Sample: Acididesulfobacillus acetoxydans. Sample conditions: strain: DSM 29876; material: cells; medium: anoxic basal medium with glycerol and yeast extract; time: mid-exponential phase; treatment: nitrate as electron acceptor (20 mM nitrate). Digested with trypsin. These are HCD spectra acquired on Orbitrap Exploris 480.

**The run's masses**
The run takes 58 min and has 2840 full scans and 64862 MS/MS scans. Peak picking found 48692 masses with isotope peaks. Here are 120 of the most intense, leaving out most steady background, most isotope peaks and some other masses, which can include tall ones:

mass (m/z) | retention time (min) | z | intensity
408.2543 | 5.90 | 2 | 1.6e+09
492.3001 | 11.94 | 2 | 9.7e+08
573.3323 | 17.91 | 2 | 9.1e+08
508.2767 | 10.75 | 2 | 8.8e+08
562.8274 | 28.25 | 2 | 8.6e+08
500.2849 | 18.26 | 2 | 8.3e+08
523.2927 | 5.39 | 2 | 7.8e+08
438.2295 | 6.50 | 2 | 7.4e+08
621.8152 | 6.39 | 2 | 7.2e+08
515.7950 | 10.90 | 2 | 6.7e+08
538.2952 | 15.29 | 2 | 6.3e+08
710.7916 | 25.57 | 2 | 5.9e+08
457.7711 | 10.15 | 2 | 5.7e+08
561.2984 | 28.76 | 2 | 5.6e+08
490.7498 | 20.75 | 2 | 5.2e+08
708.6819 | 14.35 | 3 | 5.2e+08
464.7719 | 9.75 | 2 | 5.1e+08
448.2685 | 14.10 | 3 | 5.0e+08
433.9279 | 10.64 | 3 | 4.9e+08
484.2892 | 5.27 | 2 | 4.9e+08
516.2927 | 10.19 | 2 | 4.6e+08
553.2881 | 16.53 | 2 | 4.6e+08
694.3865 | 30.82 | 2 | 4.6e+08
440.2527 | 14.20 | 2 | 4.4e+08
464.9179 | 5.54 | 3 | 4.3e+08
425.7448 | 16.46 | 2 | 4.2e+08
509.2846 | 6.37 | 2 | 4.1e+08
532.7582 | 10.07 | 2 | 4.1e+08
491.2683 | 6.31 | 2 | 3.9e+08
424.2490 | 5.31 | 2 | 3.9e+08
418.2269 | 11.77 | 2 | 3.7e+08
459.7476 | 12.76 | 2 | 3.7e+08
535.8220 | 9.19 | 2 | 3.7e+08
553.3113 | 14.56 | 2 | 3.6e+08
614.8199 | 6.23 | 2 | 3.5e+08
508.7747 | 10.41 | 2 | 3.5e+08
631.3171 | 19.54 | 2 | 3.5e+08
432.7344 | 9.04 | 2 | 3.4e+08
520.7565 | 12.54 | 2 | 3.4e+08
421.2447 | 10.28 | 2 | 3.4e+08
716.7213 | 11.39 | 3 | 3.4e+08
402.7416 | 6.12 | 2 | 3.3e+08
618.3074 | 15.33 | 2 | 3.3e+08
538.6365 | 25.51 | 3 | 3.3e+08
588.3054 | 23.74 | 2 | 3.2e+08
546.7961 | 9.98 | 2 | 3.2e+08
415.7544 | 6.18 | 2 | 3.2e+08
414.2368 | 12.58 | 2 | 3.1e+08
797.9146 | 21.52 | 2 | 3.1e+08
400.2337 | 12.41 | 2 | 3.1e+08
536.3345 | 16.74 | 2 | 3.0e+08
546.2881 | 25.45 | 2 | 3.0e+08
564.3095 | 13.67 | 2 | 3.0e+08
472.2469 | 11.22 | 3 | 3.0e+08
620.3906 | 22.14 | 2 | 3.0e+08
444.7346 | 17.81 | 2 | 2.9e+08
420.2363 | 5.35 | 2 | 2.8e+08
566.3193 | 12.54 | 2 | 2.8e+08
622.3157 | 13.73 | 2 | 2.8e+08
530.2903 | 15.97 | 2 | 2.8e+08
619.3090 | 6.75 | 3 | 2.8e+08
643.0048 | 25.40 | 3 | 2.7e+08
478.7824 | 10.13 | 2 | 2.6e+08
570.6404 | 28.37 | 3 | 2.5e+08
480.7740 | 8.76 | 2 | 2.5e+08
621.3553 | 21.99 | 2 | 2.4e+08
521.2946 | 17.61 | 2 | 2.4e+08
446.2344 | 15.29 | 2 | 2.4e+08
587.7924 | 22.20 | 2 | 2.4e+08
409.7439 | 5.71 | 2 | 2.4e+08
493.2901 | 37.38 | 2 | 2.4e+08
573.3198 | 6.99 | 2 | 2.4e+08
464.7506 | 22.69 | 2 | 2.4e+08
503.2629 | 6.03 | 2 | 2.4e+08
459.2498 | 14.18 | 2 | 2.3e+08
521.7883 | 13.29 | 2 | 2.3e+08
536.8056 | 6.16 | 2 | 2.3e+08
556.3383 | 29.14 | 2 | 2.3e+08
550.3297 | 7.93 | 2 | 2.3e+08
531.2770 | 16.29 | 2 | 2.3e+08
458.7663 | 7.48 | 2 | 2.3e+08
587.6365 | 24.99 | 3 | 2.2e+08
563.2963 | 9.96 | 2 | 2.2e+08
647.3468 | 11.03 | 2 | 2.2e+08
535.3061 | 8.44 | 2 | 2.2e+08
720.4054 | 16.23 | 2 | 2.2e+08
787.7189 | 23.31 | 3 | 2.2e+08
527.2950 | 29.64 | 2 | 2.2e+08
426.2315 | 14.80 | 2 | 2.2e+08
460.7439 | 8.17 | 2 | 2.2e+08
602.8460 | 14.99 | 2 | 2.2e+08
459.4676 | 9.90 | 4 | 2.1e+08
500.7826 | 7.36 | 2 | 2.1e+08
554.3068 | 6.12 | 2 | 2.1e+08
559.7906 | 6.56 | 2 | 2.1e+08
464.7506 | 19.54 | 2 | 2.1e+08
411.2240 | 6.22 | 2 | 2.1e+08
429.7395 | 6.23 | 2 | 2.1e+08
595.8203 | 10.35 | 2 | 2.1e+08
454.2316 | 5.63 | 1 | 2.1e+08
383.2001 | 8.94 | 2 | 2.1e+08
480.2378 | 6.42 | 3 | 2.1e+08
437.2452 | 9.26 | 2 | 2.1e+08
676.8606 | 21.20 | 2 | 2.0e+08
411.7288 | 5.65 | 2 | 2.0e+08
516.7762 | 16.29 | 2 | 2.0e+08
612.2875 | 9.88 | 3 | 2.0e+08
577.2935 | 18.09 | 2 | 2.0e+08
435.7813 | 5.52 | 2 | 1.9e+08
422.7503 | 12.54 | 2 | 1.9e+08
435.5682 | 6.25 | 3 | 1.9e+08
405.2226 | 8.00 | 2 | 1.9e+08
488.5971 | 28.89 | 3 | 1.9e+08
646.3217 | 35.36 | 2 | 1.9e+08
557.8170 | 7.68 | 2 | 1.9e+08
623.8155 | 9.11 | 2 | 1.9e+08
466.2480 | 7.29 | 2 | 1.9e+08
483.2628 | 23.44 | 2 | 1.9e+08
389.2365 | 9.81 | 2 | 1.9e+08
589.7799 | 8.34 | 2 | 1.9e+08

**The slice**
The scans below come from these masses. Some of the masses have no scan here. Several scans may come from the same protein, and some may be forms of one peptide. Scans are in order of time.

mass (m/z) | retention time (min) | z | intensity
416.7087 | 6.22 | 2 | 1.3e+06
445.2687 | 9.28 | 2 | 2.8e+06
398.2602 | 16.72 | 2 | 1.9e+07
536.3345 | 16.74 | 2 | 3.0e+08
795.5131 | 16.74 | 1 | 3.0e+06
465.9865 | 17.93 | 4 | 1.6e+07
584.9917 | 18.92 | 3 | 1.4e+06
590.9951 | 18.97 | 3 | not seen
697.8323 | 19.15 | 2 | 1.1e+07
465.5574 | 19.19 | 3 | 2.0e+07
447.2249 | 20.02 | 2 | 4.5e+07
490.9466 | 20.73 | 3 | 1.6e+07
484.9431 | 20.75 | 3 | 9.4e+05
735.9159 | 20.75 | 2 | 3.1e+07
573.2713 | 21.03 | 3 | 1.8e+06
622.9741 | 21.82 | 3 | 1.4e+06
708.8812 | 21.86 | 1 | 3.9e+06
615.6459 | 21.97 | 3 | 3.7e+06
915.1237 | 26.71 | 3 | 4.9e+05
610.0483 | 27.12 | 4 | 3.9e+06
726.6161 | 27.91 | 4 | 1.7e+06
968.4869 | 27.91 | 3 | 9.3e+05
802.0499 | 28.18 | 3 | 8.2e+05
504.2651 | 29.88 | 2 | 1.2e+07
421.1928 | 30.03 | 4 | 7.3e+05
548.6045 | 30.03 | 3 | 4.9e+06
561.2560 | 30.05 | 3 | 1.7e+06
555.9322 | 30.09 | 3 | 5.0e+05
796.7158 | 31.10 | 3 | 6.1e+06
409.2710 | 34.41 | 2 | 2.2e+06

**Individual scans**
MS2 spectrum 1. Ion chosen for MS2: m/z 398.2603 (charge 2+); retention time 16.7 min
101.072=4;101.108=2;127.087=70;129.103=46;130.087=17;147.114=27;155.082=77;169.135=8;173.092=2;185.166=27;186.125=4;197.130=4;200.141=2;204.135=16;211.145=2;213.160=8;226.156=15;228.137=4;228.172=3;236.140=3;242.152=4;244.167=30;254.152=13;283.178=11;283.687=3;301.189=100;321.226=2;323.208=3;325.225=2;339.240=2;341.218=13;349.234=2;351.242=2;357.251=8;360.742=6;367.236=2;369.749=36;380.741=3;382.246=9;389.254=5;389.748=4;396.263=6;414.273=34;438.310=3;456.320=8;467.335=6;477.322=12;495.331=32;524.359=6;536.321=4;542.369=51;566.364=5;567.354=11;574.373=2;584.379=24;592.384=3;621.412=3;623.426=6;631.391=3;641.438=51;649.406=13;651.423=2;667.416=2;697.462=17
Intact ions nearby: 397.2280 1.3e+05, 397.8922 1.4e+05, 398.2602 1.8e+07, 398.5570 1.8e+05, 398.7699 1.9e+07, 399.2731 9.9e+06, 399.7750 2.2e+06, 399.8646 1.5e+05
Ranking:
- GPVKLPGK | secure, 99%
Protein: Sulphite reductase, subunit A (DEACI_4025, A0A8S0WIA2)
Matched peaks: {"147.114": "y1", "204.135": "y2", "301.189": "y3", "414.273": "y4", "542.369": "y5", "641.438": "y6", "321.226": "y6 2+", "369.749": "y7 2+", "155.082": "b2", "254.152": "b3", "382.246": "b4", "495.331": "b5", "592.384": "b6", "649.406": "b7", "129.103": "y1-H2O", "130.087": "y1-NH3", "186.125": "y2-H2O", "283.178": "y3-H2O", "396.263": "y4-H2O", "236.140": "b3-H2O", "477.322": "b5-H2O", "574.373": "b6-H2O", "631.391": "b7-H2O", "127.087": "a2", "226.156": "a3", "467.335": "a5", "621.412": "a7", "389.254": "p-H2O 2+", "389.748": "p-NH3 2+", "169.135": "int PV-CO", "197.130": "int PV", "211.145": "int LP", "228.172": "int VK", "325.225": "int PVK", "339.240": "int KLP", "438.310": "int PVKL", "101.108": "immonium K"}

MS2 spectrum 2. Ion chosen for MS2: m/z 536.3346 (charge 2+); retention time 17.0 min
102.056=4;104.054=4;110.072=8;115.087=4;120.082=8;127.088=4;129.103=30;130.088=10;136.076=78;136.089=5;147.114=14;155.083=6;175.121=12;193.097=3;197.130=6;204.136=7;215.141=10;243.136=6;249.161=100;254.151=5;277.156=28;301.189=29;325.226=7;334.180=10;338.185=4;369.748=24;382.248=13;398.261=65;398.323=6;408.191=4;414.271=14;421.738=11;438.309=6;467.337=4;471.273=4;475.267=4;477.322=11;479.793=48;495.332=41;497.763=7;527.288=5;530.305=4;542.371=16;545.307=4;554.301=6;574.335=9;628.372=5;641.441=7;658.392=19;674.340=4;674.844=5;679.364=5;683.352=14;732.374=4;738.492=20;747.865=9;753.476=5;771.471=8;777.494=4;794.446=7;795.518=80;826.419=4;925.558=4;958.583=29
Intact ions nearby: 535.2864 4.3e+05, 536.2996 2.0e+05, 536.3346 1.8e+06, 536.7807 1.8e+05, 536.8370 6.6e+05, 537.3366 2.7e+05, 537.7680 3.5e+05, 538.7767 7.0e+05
Compared with scan 1, the neutral mass is about 276.15 Da heavier. The two peak together, so the shorter may have broken off the longer in the ion source. The peaks in common include that scan's y1, y2, y3, y4, y5, y6 and y7 2+. Moved by the same mass: scan 1's b3 to 530.305 (b5 here), b4 to 658.392 (b6 here), b5 to 771.471 (b7 here), b7 to 925.558 (b9 here).
Ranking:
- IYGPVKLPGK | secure, 99%
Protein: Sulphite reductase, subunit A (DEACI_4025, A0A8S0WIA2)
Matched peaks: {"147.114": "y1", "204.136": "y2", "301.189": "y3", "414.271": "y4", "542.371": "y5", "641.441": "y6", "738.492": "y7", "369.748": "y7 2+", "795.518": "y8", "398.261": "y8 2+", "958.583": "y9", "479.793": "y9 2+", "277.156": "b2", "334.180": "b3", "530.305": "b5", "658.392": "b6", "771.471": "b7", "925.558": "b9", "129.103": "y1-H2O", "130.088": "y1-NH3", "471.273": "y9-NH3 2+", "753.476": "b7-H2O", "249.161": "a2", "127.088": "int GP-CO", "155.083": "int GP", "197.130": "int PV", "254.151": "int GPV", "325.226": "int PVK", "382.248": "int GPVK", "438.309": "int PVKL", "136.076": "immonium Y"}

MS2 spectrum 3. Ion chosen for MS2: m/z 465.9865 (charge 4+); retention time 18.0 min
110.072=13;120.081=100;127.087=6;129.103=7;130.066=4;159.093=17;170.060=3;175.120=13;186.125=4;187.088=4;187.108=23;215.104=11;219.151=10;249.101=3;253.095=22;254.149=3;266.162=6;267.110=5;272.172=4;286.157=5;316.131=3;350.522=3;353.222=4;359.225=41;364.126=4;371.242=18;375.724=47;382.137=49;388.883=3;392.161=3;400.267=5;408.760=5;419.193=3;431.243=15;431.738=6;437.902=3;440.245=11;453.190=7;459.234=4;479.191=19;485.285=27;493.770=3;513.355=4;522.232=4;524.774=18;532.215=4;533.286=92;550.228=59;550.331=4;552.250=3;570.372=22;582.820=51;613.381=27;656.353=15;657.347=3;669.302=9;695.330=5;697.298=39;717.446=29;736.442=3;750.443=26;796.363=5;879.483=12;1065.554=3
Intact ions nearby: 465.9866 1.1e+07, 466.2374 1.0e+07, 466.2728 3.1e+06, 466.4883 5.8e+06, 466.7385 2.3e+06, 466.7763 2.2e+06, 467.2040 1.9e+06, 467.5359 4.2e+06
Ranking:
- DHEPAFVWEHKNPVR | secure, 99%
Protein: Sulphite reductase, subunit A (DEACI_4025, A0A8S0WIA2)
Matched peaks: {"175.120": "y1", "371.242": "y3", "186.125": "y3 2+", "485.285": "y4", "613.381": "y5", "750.443": "y6", "375.724": "y6 2+", "879.483": "y7", "440.245": "y7 2+", "1065.554": "y8", "533.286": "y8 2+", "582.820": "y9 2+", "388.883": "y9 3+", "656.353": "y10 2+", "437.902": "y10 3+", "253.095": "b2", "382.137": "b3", "479.191": "b4", "550.228": "b5", "697.298": "b6", "796.363": "b7", "431.243": "y7-H2O 2+", "524.774": "y8-NH3 2+", "364.126": "b3-H2O", "532.215": "b5-H2O", "522.232": "a5", "669.302": "a6", "249.101": "int HE-H2O", "266.162": "int HK", "267.110": "int HE", "286.157": "int VW", "316.131": "int WE", "453.190": "int WEH", "110.072": "immonium H", "120.081": "immonium F", "159.093": "immonium W"}
Probably co-isolated: DVFGLKPR, 2+, precursor 466.27. Ions: b2 215.104, y2 272.172, y3 400.267, b4 419.193, y4 513.355, y5 570.372, y6 717.446

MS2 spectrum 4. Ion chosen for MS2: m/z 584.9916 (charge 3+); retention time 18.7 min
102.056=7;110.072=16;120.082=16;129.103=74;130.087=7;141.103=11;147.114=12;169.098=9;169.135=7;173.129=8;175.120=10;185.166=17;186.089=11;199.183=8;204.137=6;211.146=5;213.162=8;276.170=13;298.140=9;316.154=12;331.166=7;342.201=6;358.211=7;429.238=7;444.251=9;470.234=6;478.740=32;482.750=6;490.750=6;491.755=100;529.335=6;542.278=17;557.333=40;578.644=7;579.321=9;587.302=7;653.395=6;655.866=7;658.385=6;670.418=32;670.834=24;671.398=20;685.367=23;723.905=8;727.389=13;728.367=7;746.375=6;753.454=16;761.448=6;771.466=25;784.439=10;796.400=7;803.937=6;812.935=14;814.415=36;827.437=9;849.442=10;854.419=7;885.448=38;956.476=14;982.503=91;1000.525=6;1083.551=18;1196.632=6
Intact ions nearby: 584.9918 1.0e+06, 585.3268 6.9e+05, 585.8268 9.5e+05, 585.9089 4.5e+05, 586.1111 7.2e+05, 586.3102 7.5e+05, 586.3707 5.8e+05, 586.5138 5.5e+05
Ranking:
- KSDLILTPAEVERD[Dehydrated]GK | uncertain, 50%
- KSDLILTPAEVE[Dehydrated]RDGK | outside chance, 35%
- anything else | outside chance, 15%
Protein: Sulphite reductase, subunit A (DEACI_4025, A0A8S0WIA2)
Matched peaks under the best match: {"147.114": "y1", "204.137": "y2", "685.367": "y6", "814.415": "y7", "885.448": "y8", "982.503": "y9", "491.755": "y9 2+", "1083.551": "y10", "542.278": "y10 2+", "1196.632": "y11", "812.935": "y15 2+", "331.166": "b3", "444.251": "b4", "557.333": "b5", "670.418": "b6", "771.466": "b7", "803.937": "b15 2+", "129.103": "y1-H2O", "130.087": "y1-NH3", "796.400": "y7-H2O", "482.750": "y9-H2O 2+", "653.395": "b6-NH3", "753.454": "b7-H2O", "529.335": "a5", "579.321": "p-NH3 3+", "141.103": "int PA-CO", "169.098": "int PA", "298.140": "int PAE", "316.154": "int SDL", "429.238": "int SDLI", "102.056": "immonium E"}

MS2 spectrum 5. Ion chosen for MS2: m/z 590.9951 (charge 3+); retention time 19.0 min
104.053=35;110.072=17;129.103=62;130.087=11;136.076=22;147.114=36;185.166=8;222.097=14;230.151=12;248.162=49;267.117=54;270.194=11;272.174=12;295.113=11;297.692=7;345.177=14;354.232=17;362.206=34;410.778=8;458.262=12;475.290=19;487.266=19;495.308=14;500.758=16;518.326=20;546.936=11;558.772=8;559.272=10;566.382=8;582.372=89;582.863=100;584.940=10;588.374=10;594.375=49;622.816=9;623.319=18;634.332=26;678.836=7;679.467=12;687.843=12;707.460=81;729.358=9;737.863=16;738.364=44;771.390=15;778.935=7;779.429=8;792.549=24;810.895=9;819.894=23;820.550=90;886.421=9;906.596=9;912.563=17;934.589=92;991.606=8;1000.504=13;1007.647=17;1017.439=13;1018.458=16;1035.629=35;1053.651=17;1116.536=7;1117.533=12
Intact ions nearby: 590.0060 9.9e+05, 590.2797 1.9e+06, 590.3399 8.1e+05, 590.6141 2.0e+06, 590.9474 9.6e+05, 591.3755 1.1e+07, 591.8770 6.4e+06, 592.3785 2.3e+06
Ranking:
- KSDLILTPAEVERDGK | uncertain, 60%
- anything else | uncertain, 40%
Protein: Sulphite reductase, subunit A (DEACI_4025, A0A8S0WIA2), if the peptide is right
Matched peaks: {"147.114": "y1", "1000.504": "y9", "500.758": "y9 2+", "129.103": "y1-H2O", "130.087": "y1-NH3", "886.421": "y8-NH3"}
Probably co-isolated: RLPQVLLNTK, 2+, precursor 591.38. Ions: y2 248.162, b2 270.194, y3 362.206, y4 475.290, b4 495.308, y5 588.374, b5 594.375, b6 707.460, b8 934.589, b9 1035.629

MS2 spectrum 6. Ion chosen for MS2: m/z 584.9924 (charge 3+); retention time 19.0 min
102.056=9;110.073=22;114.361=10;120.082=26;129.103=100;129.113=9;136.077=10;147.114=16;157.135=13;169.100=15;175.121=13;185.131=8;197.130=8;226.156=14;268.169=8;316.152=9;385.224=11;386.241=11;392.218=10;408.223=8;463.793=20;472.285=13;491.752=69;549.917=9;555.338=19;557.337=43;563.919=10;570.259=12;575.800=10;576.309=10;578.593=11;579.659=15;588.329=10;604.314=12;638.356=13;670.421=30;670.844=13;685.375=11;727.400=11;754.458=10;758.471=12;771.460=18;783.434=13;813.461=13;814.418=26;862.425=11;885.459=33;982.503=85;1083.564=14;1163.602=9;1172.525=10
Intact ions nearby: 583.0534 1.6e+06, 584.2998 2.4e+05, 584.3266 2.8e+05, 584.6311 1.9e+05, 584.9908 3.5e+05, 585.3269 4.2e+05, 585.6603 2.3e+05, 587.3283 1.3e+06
Ranking:
- KSDLILTPAEVERD[Dehydrated]GK | outside chance, 15%
- KSDLILTPAE[Dehydrated]VERDGK | outside chance, 10%
- KSDLILTPAEVE[Dehydrated]RDGK | outside chance, 10%
- anything else | favoured, 65%
Protein: Sulphite reductase, subunit A (DEACI_4025, A0A8S0WIA2), if the peptide is right
Matched peaks under the best match: {"147.114": "y1", "685.375": "y6", "814.418": "y7", "885.459": "y8", "982.503": "y9", "491.752": "y9 2+", "1083.564": "y10", "557.337": "b5", "670.421": "b6", "771.460": "b7", "386.241": "b7 2+", "129.103": "y1-H2O", "754.458": "b7-NH3", "385.224": "int VER", "102.056": "immonium E"}

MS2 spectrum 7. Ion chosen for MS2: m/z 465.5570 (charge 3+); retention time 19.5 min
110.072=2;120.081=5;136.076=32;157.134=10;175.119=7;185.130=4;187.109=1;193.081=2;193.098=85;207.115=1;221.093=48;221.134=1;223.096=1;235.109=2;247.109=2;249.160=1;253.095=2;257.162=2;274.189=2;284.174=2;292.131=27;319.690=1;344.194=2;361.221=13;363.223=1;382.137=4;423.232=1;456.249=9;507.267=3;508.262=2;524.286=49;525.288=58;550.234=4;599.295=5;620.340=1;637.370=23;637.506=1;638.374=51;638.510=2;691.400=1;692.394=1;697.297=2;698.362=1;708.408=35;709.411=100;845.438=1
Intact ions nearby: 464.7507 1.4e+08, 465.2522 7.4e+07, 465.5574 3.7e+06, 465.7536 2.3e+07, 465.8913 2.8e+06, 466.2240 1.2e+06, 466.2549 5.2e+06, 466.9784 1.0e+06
Compared with scan 3, the neutral mass is about 466.27 Da lighter. Shared peaks include scan 3's b2, b3, b5 and b6. Shifted by that mass, divided by the ion's charge: scan 3's y6 to 284.174 (y2 here), y7 2+ to 207.115 (y3 2+ here), y8 to 599.295 (y4 here).
Ranking:
- DHEPAFVWEHK | probable, 90%
Protein: Sulphite reductase, subunit A (DEACI_4025, A0A8S0WIA2)
Matched peaks: {"284.174": "y2", "207.115": "y3 2+", "599.295": "y4", "698.362": "y5", "845.438": "y6", "507.267": "y8 2+", "253.095": "b2", "382.137": "b3", "550.234": "b5", "697.297": "b6", "110.072": "immonium H", "120.081": "immonium F"}
Probably co-isolated: GYALYSVR, 2+, precursor 464.75. Ions: y1 175.119, b2 221.093, y2 274.189, b3 292.131, y3 361.221, y4 524.286, y5 637.370, y6 708.408

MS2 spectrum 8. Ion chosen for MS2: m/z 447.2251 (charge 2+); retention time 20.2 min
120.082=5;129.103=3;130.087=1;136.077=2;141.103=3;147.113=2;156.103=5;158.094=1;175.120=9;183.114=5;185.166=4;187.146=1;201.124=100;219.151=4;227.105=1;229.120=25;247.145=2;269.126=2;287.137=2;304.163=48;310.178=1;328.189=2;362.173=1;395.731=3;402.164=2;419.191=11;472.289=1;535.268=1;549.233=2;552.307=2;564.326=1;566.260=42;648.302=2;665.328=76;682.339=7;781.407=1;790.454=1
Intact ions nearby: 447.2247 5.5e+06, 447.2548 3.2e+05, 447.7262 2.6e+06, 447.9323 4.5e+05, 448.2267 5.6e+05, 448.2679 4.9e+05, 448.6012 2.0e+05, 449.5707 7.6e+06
Ranking:
- DIVFDER | secure, 99%
Protein: Sulphite reductase, subunit A (DEACI_4025, A0A8S0WIA2)
Matched peaks: {"175.120": "y1", "304.163": "y2", "419.191": "y3", "566.260": "y4", "665.328": "y5", "229.120": "b2", "328.189": "b3", "158.094": "y1-NH3", "287.137": "y2-NH3", "402.164": "y3-NH3", "549.233": "y4-NH3", "648.302": "y5-NH3", "310.178": "b3-H2O", "201.124": "a2", "219.151": "int VF-CO", "247.145": "int VF", "362.173": "int VFD", "120.082": "immonium F"}

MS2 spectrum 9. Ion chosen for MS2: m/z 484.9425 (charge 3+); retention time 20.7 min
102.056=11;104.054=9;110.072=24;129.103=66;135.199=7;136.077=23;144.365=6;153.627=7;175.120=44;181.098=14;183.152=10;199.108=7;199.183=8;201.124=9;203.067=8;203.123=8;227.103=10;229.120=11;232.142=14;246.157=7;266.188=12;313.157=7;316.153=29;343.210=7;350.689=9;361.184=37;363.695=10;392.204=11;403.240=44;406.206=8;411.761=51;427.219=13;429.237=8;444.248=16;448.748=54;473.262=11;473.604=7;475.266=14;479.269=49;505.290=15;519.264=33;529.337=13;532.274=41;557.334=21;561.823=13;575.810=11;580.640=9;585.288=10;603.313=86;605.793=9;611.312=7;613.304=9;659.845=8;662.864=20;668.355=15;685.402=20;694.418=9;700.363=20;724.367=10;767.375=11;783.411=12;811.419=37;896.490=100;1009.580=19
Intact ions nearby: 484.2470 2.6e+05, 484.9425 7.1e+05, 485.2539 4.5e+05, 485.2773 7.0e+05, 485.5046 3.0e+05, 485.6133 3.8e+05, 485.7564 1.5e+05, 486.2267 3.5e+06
Ranking:
- KSDLILT[Dehydrated]PAEVER | probable, 90%
Protein: Sulphite reductase, subunit A (DEACI_4025, A0A8S0WIA2)
Matched peaks: {"175.120": "y1", "532.274": "y4", "603.313": "y5", "700.363": "y6", "350.689": "y6 2+", "783.411": "y7", "392.204": "y7 2+", "896.490": "y8", "448.748": "y8 2+", "1009.580": "y9", "505.290": "y9 2+", "561.823": "y10 2+", "662.864": "y12 2+", "444.248": "b4", "557.334": "b5", "199.108": "b2-NH3", "313.157": "b3-H2O", "427.219": "b4-NH3", "529.337": "a5", "479.269": "p-NH3 3+", "181.098": "int T[Dehydrated]P", "201.124": "int DL-CO", "203.067": "int SD", "229.120": "int DL", "316.153": "int SDL", "429.237": "int SDLI", "102.056": "immonium E"}

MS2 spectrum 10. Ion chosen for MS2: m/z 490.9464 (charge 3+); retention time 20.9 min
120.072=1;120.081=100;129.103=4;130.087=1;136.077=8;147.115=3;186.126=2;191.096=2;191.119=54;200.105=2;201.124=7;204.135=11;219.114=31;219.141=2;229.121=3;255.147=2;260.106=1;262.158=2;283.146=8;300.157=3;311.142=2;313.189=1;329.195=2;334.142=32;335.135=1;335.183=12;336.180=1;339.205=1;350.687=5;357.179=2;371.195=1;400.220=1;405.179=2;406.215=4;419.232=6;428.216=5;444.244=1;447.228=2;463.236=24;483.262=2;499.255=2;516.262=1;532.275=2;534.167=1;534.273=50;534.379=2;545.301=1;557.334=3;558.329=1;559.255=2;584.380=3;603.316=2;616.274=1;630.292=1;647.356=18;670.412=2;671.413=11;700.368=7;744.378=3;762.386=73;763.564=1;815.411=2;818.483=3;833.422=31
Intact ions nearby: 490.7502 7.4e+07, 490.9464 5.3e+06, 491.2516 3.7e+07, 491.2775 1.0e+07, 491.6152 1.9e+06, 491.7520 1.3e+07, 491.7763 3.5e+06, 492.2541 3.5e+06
Against scan 9, this peptide measures about 18.01 Da heavier. Shared peaks include scan 9's b4, b5, y4, y5, y6 and y6 2+.
Ranking:
- KSDLILTPAEVER | probable, 90%
Protein: Sulphite reductase, subunit A (DEACI_4025, A0A8S0WIA2)
Matched peaks: {"532.275": "y4", "603.316": "y5", "700.368": "y6", "350.687": "y6 2+", "444.244": "b4", "557.334": "b5", "670.412": "b6"}
Probably co-isolated: FADIAGAMGK, 2+, precursor 490.75. Ions: y1 147.115, y2 204.135, b2 219.114, b3 334.142, y4 406.215, b4 447.228, y5 463.236, y6 534.273, y7 647.356, y8 762.386, y9 833.422

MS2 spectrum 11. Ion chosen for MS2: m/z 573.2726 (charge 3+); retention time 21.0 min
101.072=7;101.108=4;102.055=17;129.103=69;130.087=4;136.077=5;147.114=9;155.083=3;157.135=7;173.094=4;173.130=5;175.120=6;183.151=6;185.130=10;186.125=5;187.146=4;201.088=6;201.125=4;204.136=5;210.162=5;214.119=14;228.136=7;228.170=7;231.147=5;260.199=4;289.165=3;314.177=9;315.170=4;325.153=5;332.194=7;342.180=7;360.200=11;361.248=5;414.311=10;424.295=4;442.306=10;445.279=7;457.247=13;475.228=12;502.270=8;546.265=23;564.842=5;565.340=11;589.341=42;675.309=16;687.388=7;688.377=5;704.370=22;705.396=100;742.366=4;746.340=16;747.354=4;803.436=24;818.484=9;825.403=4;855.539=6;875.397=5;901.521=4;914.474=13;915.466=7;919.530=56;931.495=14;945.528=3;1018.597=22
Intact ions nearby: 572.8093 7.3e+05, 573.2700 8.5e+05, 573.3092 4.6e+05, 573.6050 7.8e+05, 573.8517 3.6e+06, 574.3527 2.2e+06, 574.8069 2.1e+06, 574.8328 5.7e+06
Ranking:
- LAELEDATEAEADANR | secure, 99%
Protein: Sulphite reductase, subunit A (DEACI_4025, A0A8S0WIA2)
Matched peaks: {"175.120": "y1", "289.165": "y2", "360.200": "y3", "475.228": "y4", "546.265": "y5", "675.309": "y6", "746.340": "y7", "875.397": "y8", "185.130": "b2", "314.177": "b3", "742.366": "b7", "825.403": "b8-H2O", "157.135": "a2", "102.055": "immonium E"}
Probably co-isolated: KVTIPYLQGK, 2+, precursor 573.85. Ions: y1 147.114, y2 204.136, b2 228.170, y3 332.194, b4 442.306, y4 445.279, y6 705.396, y7 818.484, y8 919.530, y9 1018.597

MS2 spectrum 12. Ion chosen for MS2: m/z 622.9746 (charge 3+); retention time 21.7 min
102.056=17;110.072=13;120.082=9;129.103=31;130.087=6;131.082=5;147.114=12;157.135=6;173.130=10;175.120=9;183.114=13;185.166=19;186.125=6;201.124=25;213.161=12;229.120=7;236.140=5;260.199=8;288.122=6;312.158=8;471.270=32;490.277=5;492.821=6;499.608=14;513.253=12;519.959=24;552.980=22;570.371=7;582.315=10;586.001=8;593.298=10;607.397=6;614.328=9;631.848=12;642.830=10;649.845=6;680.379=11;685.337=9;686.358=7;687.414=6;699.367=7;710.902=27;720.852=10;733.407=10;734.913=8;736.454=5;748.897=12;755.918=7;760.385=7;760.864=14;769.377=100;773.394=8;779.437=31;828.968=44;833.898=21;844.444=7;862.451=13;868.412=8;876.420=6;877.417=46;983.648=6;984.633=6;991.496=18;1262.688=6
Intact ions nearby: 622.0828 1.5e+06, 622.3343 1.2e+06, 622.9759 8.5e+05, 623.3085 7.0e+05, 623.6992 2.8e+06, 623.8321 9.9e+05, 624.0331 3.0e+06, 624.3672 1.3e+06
Ranking:
- LSEPAQEVFASNTPAQR with a sodium ion in place of a proton (+21.982 Da); the site is not settled | probable, 90%
Protein: Sulphite reductase, subunit A (DEACI_4025, A0A8S0WIA2)
Matched peaks: {"175.120": "y1", "471.270": "y4", "236.140": "y4 2+", "686.358": "y6", "773.394": "y7", "844.444": "y8", "991.496": "y9", "685.337": "y12 2+", "720.852": "y13 2+", "769.377": "y14 2+", "513.253": "y14 3+", "833.898": "y15 2+", "877.417": "y16 2+", "201.124": "b2", "876.420": "b8", "760.385": "y14-H2O 2+", "760.864": "y14-NH3 2+", "868.412": "y16-H2O 2+", "183.114": "b2-H2O", "312.158": "b3-H2O", "173.130": "a2", "102.056": "immonium E", "120.082": "immonium F"}

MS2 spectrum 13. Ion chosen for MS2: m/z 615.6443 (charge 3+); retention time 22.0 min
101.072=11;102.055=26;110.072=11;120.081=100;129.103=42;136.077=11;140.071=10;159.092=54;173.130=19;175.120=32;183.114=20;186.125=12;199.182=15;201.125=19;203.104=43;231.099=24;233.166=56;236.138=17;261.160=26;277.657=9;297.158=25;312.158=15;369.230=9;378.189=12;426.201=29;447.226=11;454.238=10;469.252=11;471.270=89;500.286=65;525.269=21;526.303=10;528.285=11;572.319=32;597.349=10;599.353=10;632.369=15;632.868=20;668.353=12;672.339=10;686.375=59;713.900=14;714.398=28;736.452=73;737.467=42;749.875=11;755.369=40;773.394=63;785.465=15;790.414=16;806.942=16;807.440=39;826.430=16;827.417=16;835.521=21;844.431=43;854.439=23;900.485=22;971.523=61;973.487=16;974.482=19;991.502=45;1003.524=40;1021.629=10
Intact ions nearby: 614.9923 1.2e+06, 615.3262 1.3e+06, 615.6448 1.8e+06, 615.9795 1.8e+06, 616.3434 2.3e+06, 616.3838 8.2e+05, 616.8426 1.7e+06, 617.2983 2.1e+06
Relative to scan 12, the neutral mass is about 21.99 Da lighter. Shared peaks include that scan's b2, y1, y4, y4 2+, y7, y8 and y9. Moved by the same mass: scan 12's b8 to 854.439.
Ranking:
- LSEPAQEVFASNTPAQR | secure, 99%
Protein: Sulphite reductase, subunit A (DEACI_4025, A0A8S0WIA2)
Matched peaks: {"175.120": "y1", "471.270": "y4", "236.138": "y4 2+", "572.319": "y5", "773.394": "y7", "844.431": "y8", "991.502": "y9", "201.125": "b2", "755.369": "b7", "854.439": "b8", "454.238": "y4-NH3", "277.657": "y5-H2O 2+", "668.353": "y6-H2O", "826.430": "y8-H2O", "973.487": "y9-H2O", "974.482": "y9-NH3", "749.875": "y14-NH3 2+", "183.114": "b2-H2O", "312.158": "b3-H2O", "173.130": "a2", "297.158": "int PAQ", "426.201": "int EPAQ", "525.269": "int PAQEV", "672.339": "int PAQEVF", "101.072": "immonium Q", "102.055": "immonium E", "120.081": "immonium F"}
Probably co-isolated: FLADVSVPAANK, 2+, precursor 616.34. Ions: b2 261.160, b4 447.226, y5 500.286, y6 599.353, b9 900.485, b10 971.523

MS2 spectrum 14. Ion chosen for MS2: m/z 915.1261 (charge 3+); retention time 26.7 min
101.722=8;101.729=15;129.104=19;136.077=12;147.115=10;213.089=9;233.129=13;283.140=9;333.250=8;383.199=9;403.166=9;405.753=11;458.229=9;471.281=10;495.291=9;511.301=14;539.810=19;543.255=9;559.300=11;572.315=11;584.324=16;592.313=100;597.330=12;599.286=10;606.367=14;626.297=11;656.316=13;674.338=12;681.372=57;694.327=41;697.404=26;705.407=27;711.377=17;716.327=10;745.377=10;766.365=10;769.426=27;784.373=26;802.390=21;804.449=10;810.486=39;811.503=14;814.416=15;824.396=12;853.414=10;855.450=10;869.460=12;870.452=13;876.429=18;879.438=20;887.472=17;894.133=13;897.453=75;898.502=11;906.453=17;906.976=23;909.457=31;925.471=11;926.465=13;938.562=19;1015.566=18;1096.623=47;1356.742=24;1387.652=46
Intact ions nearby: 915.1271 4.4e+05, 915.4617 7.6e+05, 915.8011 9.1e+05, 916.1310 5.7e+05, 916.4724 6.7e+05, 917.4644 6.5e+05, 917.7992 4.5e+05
Ranking:
- RLDQALLQTGPYPDSYYQEMRAK | probable, 90%
Protein: Sulphite reductase, subunit A (DEACI_4025, A0A8S0WIA2)
Matched peaks: {"147.115": "y1", "925.471": "y7", "1387.652": "y11", "694.327": "y11 2+", "824.396": "y13 2+", "584.324": "b5", "697.404": "b6", "810.486": "b7", "405.753": "b7 2+", "938.562": "b8", "1096.623": "b10", "597.330": "b11 2+", "1356.742": "b12", "129.104": "y1-H2O", "745.377": "y6-NH3", "511.301": "b9-H2O 2+", "539.810": "b10-H2O 2+", "909.457": "p-NH3 3+", "136.077": "immonium Y"}

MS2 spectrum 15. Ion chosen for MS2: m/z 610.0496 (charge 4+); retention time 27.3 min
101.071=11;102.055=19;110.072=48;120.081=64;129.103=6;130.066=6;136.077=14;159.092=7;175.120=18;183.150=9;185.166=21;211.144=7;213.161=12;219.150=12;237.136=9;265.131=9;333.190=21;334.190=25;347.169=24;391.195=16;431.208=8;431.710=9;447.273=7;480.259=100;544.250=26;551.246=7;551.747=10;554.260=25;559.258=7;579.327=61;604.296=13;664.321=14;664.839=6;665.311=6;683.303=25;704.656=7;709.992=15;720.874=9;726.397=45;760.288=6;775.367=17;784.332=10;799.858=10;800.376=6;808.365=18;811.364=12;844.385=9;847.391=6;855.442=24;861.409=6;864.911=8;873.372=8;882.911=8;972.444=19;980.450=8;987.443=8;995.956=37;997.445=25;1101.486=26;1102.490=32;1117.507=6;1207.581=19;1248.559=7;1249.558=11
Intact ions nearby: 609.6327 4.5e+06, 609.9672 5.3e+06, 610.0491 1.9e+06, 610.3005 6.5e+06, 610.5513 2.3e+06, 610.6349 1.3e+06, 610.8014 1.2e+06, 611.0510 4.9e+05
Ranking:
- LPVHPEAFSDHPLWQEYSER | secure, 99%
Protein: Sulphite reductase, subunit A (DEACI_4025, A0A8S0WIA2)
Matched peaks: {"175.120": "y1", "391.195": "y3", "554.260": "y4", "683.303": "y5", "811.364": "y6", "997.445": "y7", "1207.581": "y9", "604.296": "y9 2+", "847.391": "y13 2+", "882.911": "y14 2+", "995.956": "y16 2+", "709.992": "y17 3+", "775.367": "y19 3+", "211.144": "b2", "447.273": "b4", "720.874": "b13 2+", "987.443": "y16-NH3 2+", "726.397": "b7-H2O", "183.150": "a2", "237.136": "int VH", "334.190": "int PVH", "101.071": "immonium Q", "102.055": "immonium E", "110.072": "immonium H", "120.081": "immonium F", "136.077": "immonium Y", "159.092": "immonium W"}

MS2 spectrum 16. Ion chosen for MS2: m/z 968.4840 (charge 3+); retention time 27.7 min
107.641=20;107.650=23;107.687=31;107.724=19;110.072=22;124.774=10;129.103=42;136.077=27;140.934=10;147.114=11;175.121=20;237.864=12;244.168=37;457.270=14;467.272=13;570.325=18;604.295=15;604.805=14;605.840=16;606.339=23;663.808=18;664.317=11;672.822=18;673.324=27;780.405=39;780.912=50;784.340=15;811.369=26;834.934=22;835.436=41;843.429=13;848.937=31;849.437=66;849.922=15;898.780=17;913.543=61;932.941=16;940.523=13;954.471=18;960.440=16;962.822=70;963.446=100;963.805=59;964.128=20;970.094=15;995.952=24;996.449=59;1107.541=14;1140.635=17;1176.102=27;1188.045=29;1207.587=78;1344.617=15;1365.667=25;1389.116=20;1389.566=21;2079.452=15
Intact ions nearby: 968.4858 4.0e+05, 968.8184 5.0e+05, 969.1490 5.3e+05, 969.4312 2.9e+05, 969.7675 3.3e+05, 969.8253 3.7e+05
Compared with scan 15, the neutral mass is about 466.26 Da heavier. Recurring here: that scan's y1, y6, y9, y9 2+ and y16 2+. Shifted by that mass: scan 15's b4 to 913.543 (b8 here).
Ranking:
- NPVRLPVHPEAFSDHPLWQEYSER | probable, 90%
Protein: Sulphite reductase, subunit A (DEACI_4025, A0A8S0WIA2)
Matched peaks: {"175.121": "y1", "811.369": "y6", "1207.587": "y9", "604.295": "y9 2+", "1344.617": "y10", "672.822": "y10 2+", "995.952": "y16 2+", "467.272": "b4", "913.543": "b8", "457.270": "b8 2+", "570.325": "b10 2+", "605.840": "b11 2+", "780.405": "b14 2+", "848.937": "b15 2+", "663.808": "y10-H2O 2+", "664.317": "y10-NH3 2+", "962.822": "p-NH3 3+", "110.072": "immonium H", "136.077": "immonium Y", "606.339": "b11 2+ isotope", "673.324": "y10 2+ isotope", "780.912": "b14 2+ isotope"}

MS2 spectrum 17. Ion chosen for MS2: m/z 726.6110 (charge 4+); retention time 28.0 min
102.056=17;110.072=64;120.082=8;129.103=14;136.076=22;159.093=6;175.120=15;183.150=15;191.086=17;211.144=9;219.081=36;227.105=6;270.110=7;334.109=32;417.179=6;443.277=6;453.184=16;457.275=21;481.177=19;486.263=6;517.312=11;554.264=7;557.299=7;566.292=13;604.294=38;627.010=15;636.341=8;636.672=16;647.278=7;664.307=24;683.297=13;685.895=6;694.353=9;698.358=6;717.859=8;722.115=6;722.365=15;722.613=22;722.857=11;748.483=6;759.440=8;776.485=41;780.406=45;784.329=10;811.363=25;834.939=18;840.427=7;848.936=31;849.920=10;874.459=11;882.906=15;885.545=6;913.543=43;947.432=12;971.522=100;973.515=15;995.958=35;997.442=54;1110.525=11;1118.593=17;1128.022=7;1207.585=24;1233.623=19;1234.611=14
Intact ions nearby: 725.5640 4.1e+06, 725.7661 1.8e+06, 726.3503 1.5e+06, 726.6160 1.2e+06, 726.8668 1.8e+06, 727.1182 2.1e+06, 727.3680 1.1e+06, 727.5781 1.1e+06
Same neutral mass as scan 16, in a different charge state and at about the same time. Recurring here: scan 16's b8 2+, b14 2+, b15 2+, y1, y6, y9, y9 2+ and y16 2+.
Ranking:
- NPVRLPVHPEAFSDHPLWQEYSER | probable, 90%
Protein: Sulphite reductase, subunit A (DEACI_4025, A0A8S0WIA2)
Matched peaks: {"175.120": "y1", "554.264": "y4", "683.297": "y5", "811.363": "y6", "997.442": "y7", "1110.525": "y8", "1207.585": "y9", "604.294": "y9 2+", "882.906": "y14 2+", "947.432": "y15 2+", "995.958": "y16 2+", "664.307": "y16 3+", "776.485": "b7", "913.543": "b8", "457.275": "b8 2+", "780.406": "b14 2+", "848.936": "b15 2+", "566.292": "b15 3+", "636.341": "b17 3+", "698.358": "b18 3+", "840.427": "b15-NH3 2+", "748.483": "a7", "885.545": "a8", "722.115": "p-H2O 4+", "722.365": "p-NH3 4+", "183.150": "int LP-CO", "211.144": "int LP", "227.105": "int PE", "102.056": "immonium E", "110.072": "immonium H", "120.082": "immonium F", "136.076": "immonium Y", "159.093": "immonium W", "636.672": "b17 3+ isotope", "722.613": "p-NH3 4+ isotope"}

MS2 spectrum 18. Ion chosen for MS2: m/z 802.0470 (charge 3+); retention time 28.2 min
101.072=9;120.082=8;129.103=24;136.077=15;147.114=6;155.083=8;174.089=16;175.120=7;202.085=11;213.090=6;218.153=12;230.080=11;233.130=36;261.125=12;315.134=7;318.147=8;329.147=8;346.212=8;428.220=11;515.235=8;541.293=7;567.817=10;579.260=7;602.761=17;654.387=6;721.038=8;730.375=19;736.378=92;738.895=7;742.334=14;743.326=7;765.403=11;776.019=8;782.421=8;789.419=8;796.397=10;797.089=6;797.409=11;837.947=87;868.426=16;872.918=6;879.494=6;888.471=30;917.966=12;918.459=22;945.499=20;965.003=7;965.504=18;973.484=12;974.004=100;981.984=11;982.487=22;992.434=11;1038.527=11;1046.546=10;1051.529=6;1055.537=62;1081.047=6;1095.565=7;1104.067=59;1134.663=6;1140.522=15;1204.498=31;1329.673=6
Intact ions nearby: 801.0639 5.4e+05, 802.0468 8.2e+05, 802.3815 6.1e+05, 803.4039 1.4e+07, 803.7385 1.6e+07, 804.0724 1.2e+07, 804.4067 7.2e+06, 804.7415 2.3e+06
Ranking:
- LDQALLQTGPYPDSYYQEM[Oxidation]R | probable, 90%
Protein: Sulphite reductase, subunit A (DEACI_4025, A0A8S0WIA2)
Matched peaks: {"175.120": "y1", "579.260": "y4", "742.334": "y5", "992.434": "y7", "1204.498": "y9", "602.761": "y9 2+", "428.220": "b4", "541.293": "b5", "654.387": "b6", "765.403": "b7-NH3", "101.072": "immonium Q", "136.077": "immonium Y"}

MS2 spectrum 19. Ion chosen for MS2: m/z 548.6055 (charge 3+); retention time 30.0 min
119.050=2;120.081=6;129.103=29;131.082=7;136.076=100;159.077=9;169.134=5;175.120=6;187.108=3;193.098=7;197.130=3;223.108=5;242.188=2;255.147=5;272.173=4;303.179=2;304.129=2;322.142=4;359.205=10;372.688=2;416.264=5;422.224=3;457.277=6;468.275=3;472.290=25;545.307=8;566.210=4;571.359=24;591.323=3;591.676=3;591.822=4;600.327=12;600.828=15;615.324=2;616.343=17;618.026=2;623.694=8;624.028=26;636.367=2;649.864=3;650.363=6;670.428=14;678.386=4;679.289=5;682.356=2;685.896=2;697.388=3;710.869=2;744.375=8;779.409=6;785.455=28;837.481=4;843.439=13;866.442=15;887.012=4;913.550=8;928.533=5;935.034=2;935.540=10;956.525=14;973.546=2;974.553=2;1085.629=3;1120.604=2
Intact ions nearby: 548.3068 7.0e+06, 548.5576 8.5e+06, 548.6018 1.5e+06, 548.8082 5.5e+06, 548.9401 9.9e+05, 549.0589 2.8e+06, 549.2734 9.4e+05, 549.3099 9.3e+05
Ranking:
- FSDTDLVSYAEIQR | secure, 99%
Protein: Sulphite reductase, subunit A (DEACI_4025, A0A8S0WIA2)
Matched peaks: {"175.120": "y1", "303.179": "y2", "416.264": "y3", "545.307": "y4", "616.343": "y5", "779.409": "y6", "866.442": "y7", "566.210": "b5", "322.142": "a3", "120.081": "immonium F", "136.076": "immonium Y"}
Probably co-isolated: TGYPVFRDEVLKDVVLSPR, 4+, precursor 548.31. Ions: b2 159.077, y2 272.173, y3 359.205, y4 472.290, y5 571.359, y6 670.428, y7 785.455, y8 913.550

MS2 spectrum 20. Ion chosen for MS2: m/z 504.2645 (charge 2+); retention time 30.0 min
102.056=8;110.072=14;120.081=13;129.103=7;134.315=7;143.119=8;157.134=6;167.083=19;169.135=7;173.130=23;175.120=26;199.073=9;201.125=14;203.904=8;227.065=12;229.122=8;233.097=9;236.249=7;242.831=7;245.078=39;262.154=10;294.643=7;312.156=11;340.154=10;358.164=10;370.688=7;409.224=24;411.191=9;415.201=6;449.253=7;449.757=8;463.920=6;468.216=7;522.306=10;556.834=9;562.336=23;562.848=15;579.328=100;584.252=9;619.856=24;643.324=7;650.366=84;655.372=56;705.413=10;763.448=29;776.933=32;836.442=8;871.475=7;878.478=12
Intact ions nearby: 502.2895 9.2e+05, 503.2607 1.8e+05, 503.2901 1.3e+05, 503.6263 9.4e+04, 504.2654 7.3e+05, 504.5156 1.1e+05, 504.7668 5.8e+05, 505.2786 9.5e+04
Ranking:
- EDLAGLFSR | secure, 99%
Protein: Sulphite reductase, subunit A (DEACI_4025, A0A8S0WIA2)
Matched peaks: {"175.120": "y1", "262.154": "y2", "409.224": "y3", "522.306": "y4", "579.328": "y5", "650.366": "y6", "763.448": "y7", "878.478": "y8", "245.078": "b2", "358.164": "b3", "227.065": "b2-H2O", "340.154": "b3-H2O", "411.191": "b4-H2O", "468.216": "b5-H2O", "102.056": "a1", "201.125": "int DL-CO", "229.122": "int DL", "120.081": "immonium F"}

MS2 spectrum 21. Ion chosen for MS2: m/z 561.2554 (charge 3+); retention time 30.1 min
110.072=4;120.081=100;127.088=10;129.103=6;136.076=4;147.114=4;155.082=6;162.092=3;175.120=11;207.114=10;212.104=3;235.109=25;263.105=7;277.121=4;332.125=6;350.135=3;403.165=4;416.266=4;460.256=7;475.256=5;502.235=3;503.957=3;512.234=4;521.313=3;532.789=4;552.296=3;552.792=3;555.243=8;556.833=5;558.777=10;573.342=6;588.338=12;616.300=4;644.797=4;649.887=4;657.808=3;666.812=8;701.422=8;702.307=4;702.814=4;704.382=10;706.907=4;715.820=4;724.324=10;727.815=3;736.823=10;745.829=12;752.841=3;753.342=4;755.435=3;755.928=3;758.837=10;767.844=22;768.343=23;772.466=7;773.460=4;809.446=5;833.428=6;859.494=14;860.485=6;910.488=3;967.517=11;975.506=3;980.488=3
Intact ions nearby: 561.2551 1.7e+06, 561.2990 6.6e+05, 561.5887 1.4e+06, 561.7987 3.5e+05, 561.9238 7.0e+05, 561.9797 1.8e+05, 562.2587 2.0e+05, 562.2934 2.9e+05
Ranking:
- FSDTDLVSYAEIQR and a calcium ion in place of two protons (+37.947 Da), position not fixed by the fragments | probable, 90%
Protein: Sulphite reductase, subunit A (DEACI_4025, A0A8S0WIA2)
Matched peaks: {"175.120": "y1", "416.266": "y3", "502.235": "y8 2+", "558.777": "y9 2+", "666.812": "y11 2+", "724.324": "y12 2+", "767.844": "y13 2+", "512.234": "y13 3+", "235.109": "b2", "350.135": "b3", "657.808": "y11-H2O 2+", "715.820": "y12-NH3 2+", "758.837": "y13-H2O 2+", "332.125": "b3-H2O", "207.114": "a2", "555.243": "p-H2O 3+", "120.081": "immonium F", "136.076": "immonium Y", "768.343": "y13 2+ isotope"}

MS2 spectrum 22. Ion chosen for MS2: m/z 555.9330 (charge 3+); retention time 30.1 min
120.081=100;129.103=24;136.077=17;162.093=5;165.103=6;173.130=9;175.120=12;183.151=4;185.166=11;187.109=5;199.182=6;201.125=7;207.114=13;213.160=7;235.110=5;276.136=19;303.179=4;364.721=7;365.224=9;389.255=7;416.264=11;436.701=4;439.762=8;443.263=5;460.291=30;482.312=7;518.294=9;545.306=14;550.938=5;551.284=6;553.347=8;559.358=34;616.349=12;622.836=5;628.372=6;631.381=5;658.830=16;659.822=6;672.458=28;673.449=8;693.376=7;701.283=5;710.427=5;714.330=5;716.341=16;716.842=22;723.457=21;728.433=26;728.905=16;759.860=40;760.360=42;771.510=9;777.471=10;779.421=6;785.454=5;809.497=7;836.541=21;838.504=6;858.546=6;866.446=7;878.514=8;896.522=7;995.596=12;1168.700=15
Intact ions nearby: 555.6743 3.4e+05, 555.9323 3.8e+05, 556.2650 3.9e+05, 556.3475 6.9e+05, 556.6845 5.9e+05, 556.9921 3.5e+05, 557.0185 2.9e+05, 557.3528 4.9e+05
Compared with scan 19, this peptide measures about 21.98 Da heavier. The peaks in common include scan 19's y1, y2, y3, y4, y5 and y7.
Ranking:
- FSDTDLVSYAEIQR plus a sodium ion in place of a proton (+21.982 Da), site not determined | probable, 90%
Protein: Sulphite reductase, subunit A (DEACI_4025, A0A8S0WIA2)
Matched peaks: {"175.120": "y1", "303.179": "y2", "416.264": "y3", "545.306": "y4", "616.349": "y5", "866.446": "y7", "658.830": "y11 2+", "716.341": "y12 2+", "759.860": "y13 2+", "235.110": "b2", "701.283": "b6", "207.114": "a2", "120.081": "immonium F", "136.077": "immonium Y", "716.842": "y12 2+ isotope", "760.360": "y13 2+ isotope"}

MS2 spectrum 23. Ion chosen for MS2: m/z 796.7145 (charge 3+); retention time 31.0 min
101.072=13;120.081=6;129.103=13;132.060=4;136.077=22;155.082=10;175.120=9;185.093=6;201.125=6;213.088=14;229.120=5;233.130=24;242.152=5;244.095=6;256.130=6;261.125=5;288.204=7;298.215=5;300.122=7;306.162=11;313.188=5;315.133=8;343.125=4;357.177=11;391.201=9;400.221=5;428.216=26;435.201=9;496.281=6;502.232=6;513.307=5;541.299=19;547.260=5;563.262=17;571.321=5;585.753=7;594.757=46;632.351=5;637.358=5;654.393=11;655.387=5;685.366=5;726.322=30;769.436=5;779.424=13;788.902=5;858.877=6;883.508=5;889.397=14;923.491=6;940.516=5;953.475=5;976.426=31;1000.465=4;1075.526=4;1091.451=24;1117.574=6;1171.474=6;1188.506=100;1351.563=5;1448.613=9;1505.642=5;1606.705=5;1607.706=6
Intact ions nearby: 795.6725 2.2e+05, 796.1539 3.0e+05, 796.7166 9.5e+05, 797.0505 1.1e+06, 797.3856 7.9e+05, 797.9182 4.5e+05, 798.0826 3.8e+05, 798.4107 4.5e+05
Against scan 18, the neutral mass is about 16.00 Da lighter. The peaks in common include that scan's b4, b5, b6 and y1. Moved by the same mass, divided by the ion's charge: that scan's y4 to 563.262, y5 to 726.322, y7 to 976.426, y9 to 1188.506, y9 2+ to 594.757.
Ranking:
- LDQALLQTGPYPDSYYQEMR | secure, 99%
Protein: Sulphite reductase, subunit A (DEACI_4025, A0A8S0WIA2)
Matched peaks: {"175.120": "y1", "306.162": "y2", "435.201": "y3", "563.262": "y4", "726.322": "y5", "889.397": "y6", "976.426": "y7", "1091.451": "y8", "1188.506": "y9", "594.757": "y9 2+", "1351.563": "y10", "1448.613": "y11", "1505.642": "y12", "1606.705": "y13", "229.120": "b2", "357.177": "b3", "428.216": "b4", "541.299": "b5", "654.393": "b6", "883.508": "b8", "940.516": "b9", "1171.474": "y9-NH3", "585.753": "y9-H2O 2+", "858.877": "y14-H2O 2+", "637.358": "b6-NH3", "923.491": "b9-NH3", "201.125": "a2", "400.221": "a4", "513.307": "a5", "155.082": "int GP", "185.093": "int PD-CO", "213.088": "int PD", "233.130": "int PY-CO", "242.152": "int LQ", "244.095": "int DQ", "256.130": "int TGP", "261.125": "int PY", "298.215": "int ALL", "300.122": "int PDS", "313.188": "int QAL", "315.133": "int DQA", "101.072": "immonium Q", "136.077": "immonium Y", "1607.706": "y13 isotope"}

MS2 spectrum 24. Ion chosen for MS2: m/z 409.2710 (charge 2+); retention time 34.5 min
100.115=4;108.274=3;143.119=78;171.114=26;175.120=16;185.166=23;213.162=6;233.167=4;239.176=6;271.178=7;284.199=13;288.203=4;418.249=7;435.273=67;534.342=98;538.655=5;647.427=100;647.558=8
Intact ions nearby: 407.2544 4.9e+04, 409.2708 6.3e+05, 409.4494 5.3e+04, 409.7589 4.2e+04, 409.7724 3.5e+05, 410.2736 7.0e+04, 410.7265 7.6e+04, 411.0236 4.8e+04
Ranking:
- GLLVFLR | secure, 99%
Protein: Sulphite reductase, subunit A (DEACI_4025, A0A8S0WIA2)
Matched peaks: {"175.120": "y1", "288.203": "y2", "435.273": "y3", "534.342": "y4", "647.427": "y5", "171.114": "b2", "284.199": "b3", "271.178": "y2-NH3", "418.249": "y3-NH3", "143.119": "a2", "185.166": "int LV-CO", "213.162": "int LV"}

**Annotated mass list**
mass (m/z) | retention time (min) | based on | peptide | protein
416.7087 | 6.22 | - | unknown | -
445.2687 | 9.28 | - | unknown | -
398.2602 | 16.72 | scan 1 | GPVKLPGK | Sulphite reductase, subunit A (A0A8S0WIA2)
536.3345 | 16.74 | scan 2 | IYGPVKLPGK | Sulphite reductase, subunit A (A0A8S0WIA2)
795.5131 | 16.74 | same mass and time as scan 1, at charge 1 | GPVKLPGK | Sulphite reductase, subunit A (A0A8S0WIA2)
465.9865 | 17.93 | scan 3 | DHEPAFVWEHKNPVR | Sulphite reductase, subunit A (A0A8S0WIA2)
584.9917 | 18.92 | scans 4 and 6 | KSDLILTPAEVERD[Dehydrated]GK (site uncertain) | Sulphite reductase, subunit A (A0A8S0WIA2)
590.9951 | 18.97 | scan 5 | KSDLILTPAEVERDGK (uncertain) | Sulphite reductase, subunit A (A0A8S0WIA2), if the peptide is right
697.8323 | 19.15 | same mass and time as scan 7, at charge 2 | DHEPAFVWEHK | Sulphite reductase, subunit A (A0A8S0WIA2)
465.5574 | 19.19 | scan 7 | DHEPAFVWEHK | Sulphite reductase, subunit A (A0A8S0WIA2)
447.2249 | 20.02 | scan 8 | DIVFDER | Sulphite reductase, subunit A (A0A8S0WIA2)
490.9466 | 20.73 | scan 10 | KSDLILTPAEVER | Sulphite reductase, subunit A (A0A8S0WIA2)
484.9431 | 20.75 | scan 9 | KSDLILT[Dehydrated]PAEVER | Sulphite reductase, subunit A (A0A8S0WIA2)
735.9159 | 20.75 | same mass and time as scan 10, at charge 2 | KSDLILTPAEVER | Sulphite reductase, subunit A (A0A8S0WIA2)
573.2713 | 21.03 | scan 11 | LAELEDATEAEADANR | Sulphite reductase, subunit A (A0A8S0WIA2)
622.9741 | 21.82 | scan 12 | LSEPAQEVFASNTPAQR, carrying a sodium ion in place of a proton (+21.982 Da) at an undetermined site | Sulphite reductase, subunit A (A0A8S0WIA2)
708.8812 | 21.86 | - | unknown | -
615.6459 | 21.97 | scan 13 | LSEPAQEVFASNTPAQR | Sulphite reductase, subunit A (A0A8S0WIA2)
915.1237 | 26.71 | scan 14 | RLDQALLQTGPYPDSYYQEMRAK | Sulphite reductase, subunit A (A0A8S0WIA2)
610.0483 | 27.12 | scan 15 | LPVHPEAFSDHPLWQEYSER | Sulphite reductase, subunit A (A0A8S0WIA2)
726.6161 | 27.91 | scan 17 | NPVRLPVHPEAFSDHPLWQEYSER | Sulphite reductase, subunit A (A0A8S0WIA2)
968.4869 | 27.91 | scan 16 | NPVRLPVHPEAFSDHPLWQEYSER | Sulphite reductase, subunit A (A0A8S0WIA2)
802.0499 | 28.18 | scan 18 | LDQALLQTGPYPDSYYQEM[Oxidation]R | Sulphite reductase, subunit A (A0A8S0WIA2)
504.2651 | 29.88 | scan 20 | EDLAGLFSR | Sulphite reductase, subunit A (A0A8S0WIA2)
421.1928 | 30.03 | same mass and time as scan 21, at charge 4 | FSDTDLVSYAEIQR plus a calcium ion in place of two protons (+37.947 Da), site not determined | Sulphite reductase, subunit A (A0A8S0WIA2)
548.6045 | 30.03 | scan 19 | FSDTDLVSYAEIQR | Sulphite reductase, subunit A (A0A8S0WIA2)
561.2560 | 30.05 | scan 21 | FSDTDLVSYAEIQR plus a calcium ion in place of two protons (+37.947 Da), site not determined | Sulphite reductase, subunit A (A0A8S0WIA2)
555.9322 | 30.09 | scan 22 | FSDTDLVSYAEIQR and a sodium ion in place of a proton (+21.982 Da), position not fixed by the fragments | Sulphite reductase, subunit A (A0A8S0WIA2)
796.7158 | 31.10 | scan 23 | LDQALLQTGPYPDSYYQEMR | Sulphite reductase, subunit A (A0A8S0WIA2)
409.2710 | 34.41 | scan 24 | GLLVFLR | Sulphite reductase, subunit A (A0A8S0WIA2)

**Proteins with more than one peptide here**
- Scans 1, 2, 3, 4, 7, 8, 9, 10, 11, 12, 13, 14, 15, 16, 17, 18, 19, 20, 21, 22, 23 and 24: 16 peptides of Sulphite reductase, subunit A (DEACI_4025, A0A8S0WIA2). These scans cover residues 23-32, 35-48, 51-57, 90-96, 105-127, 172-180, 186-220, 325-357 and 428-443 of its 443 residues. Scans 5 and 6 may belong here too.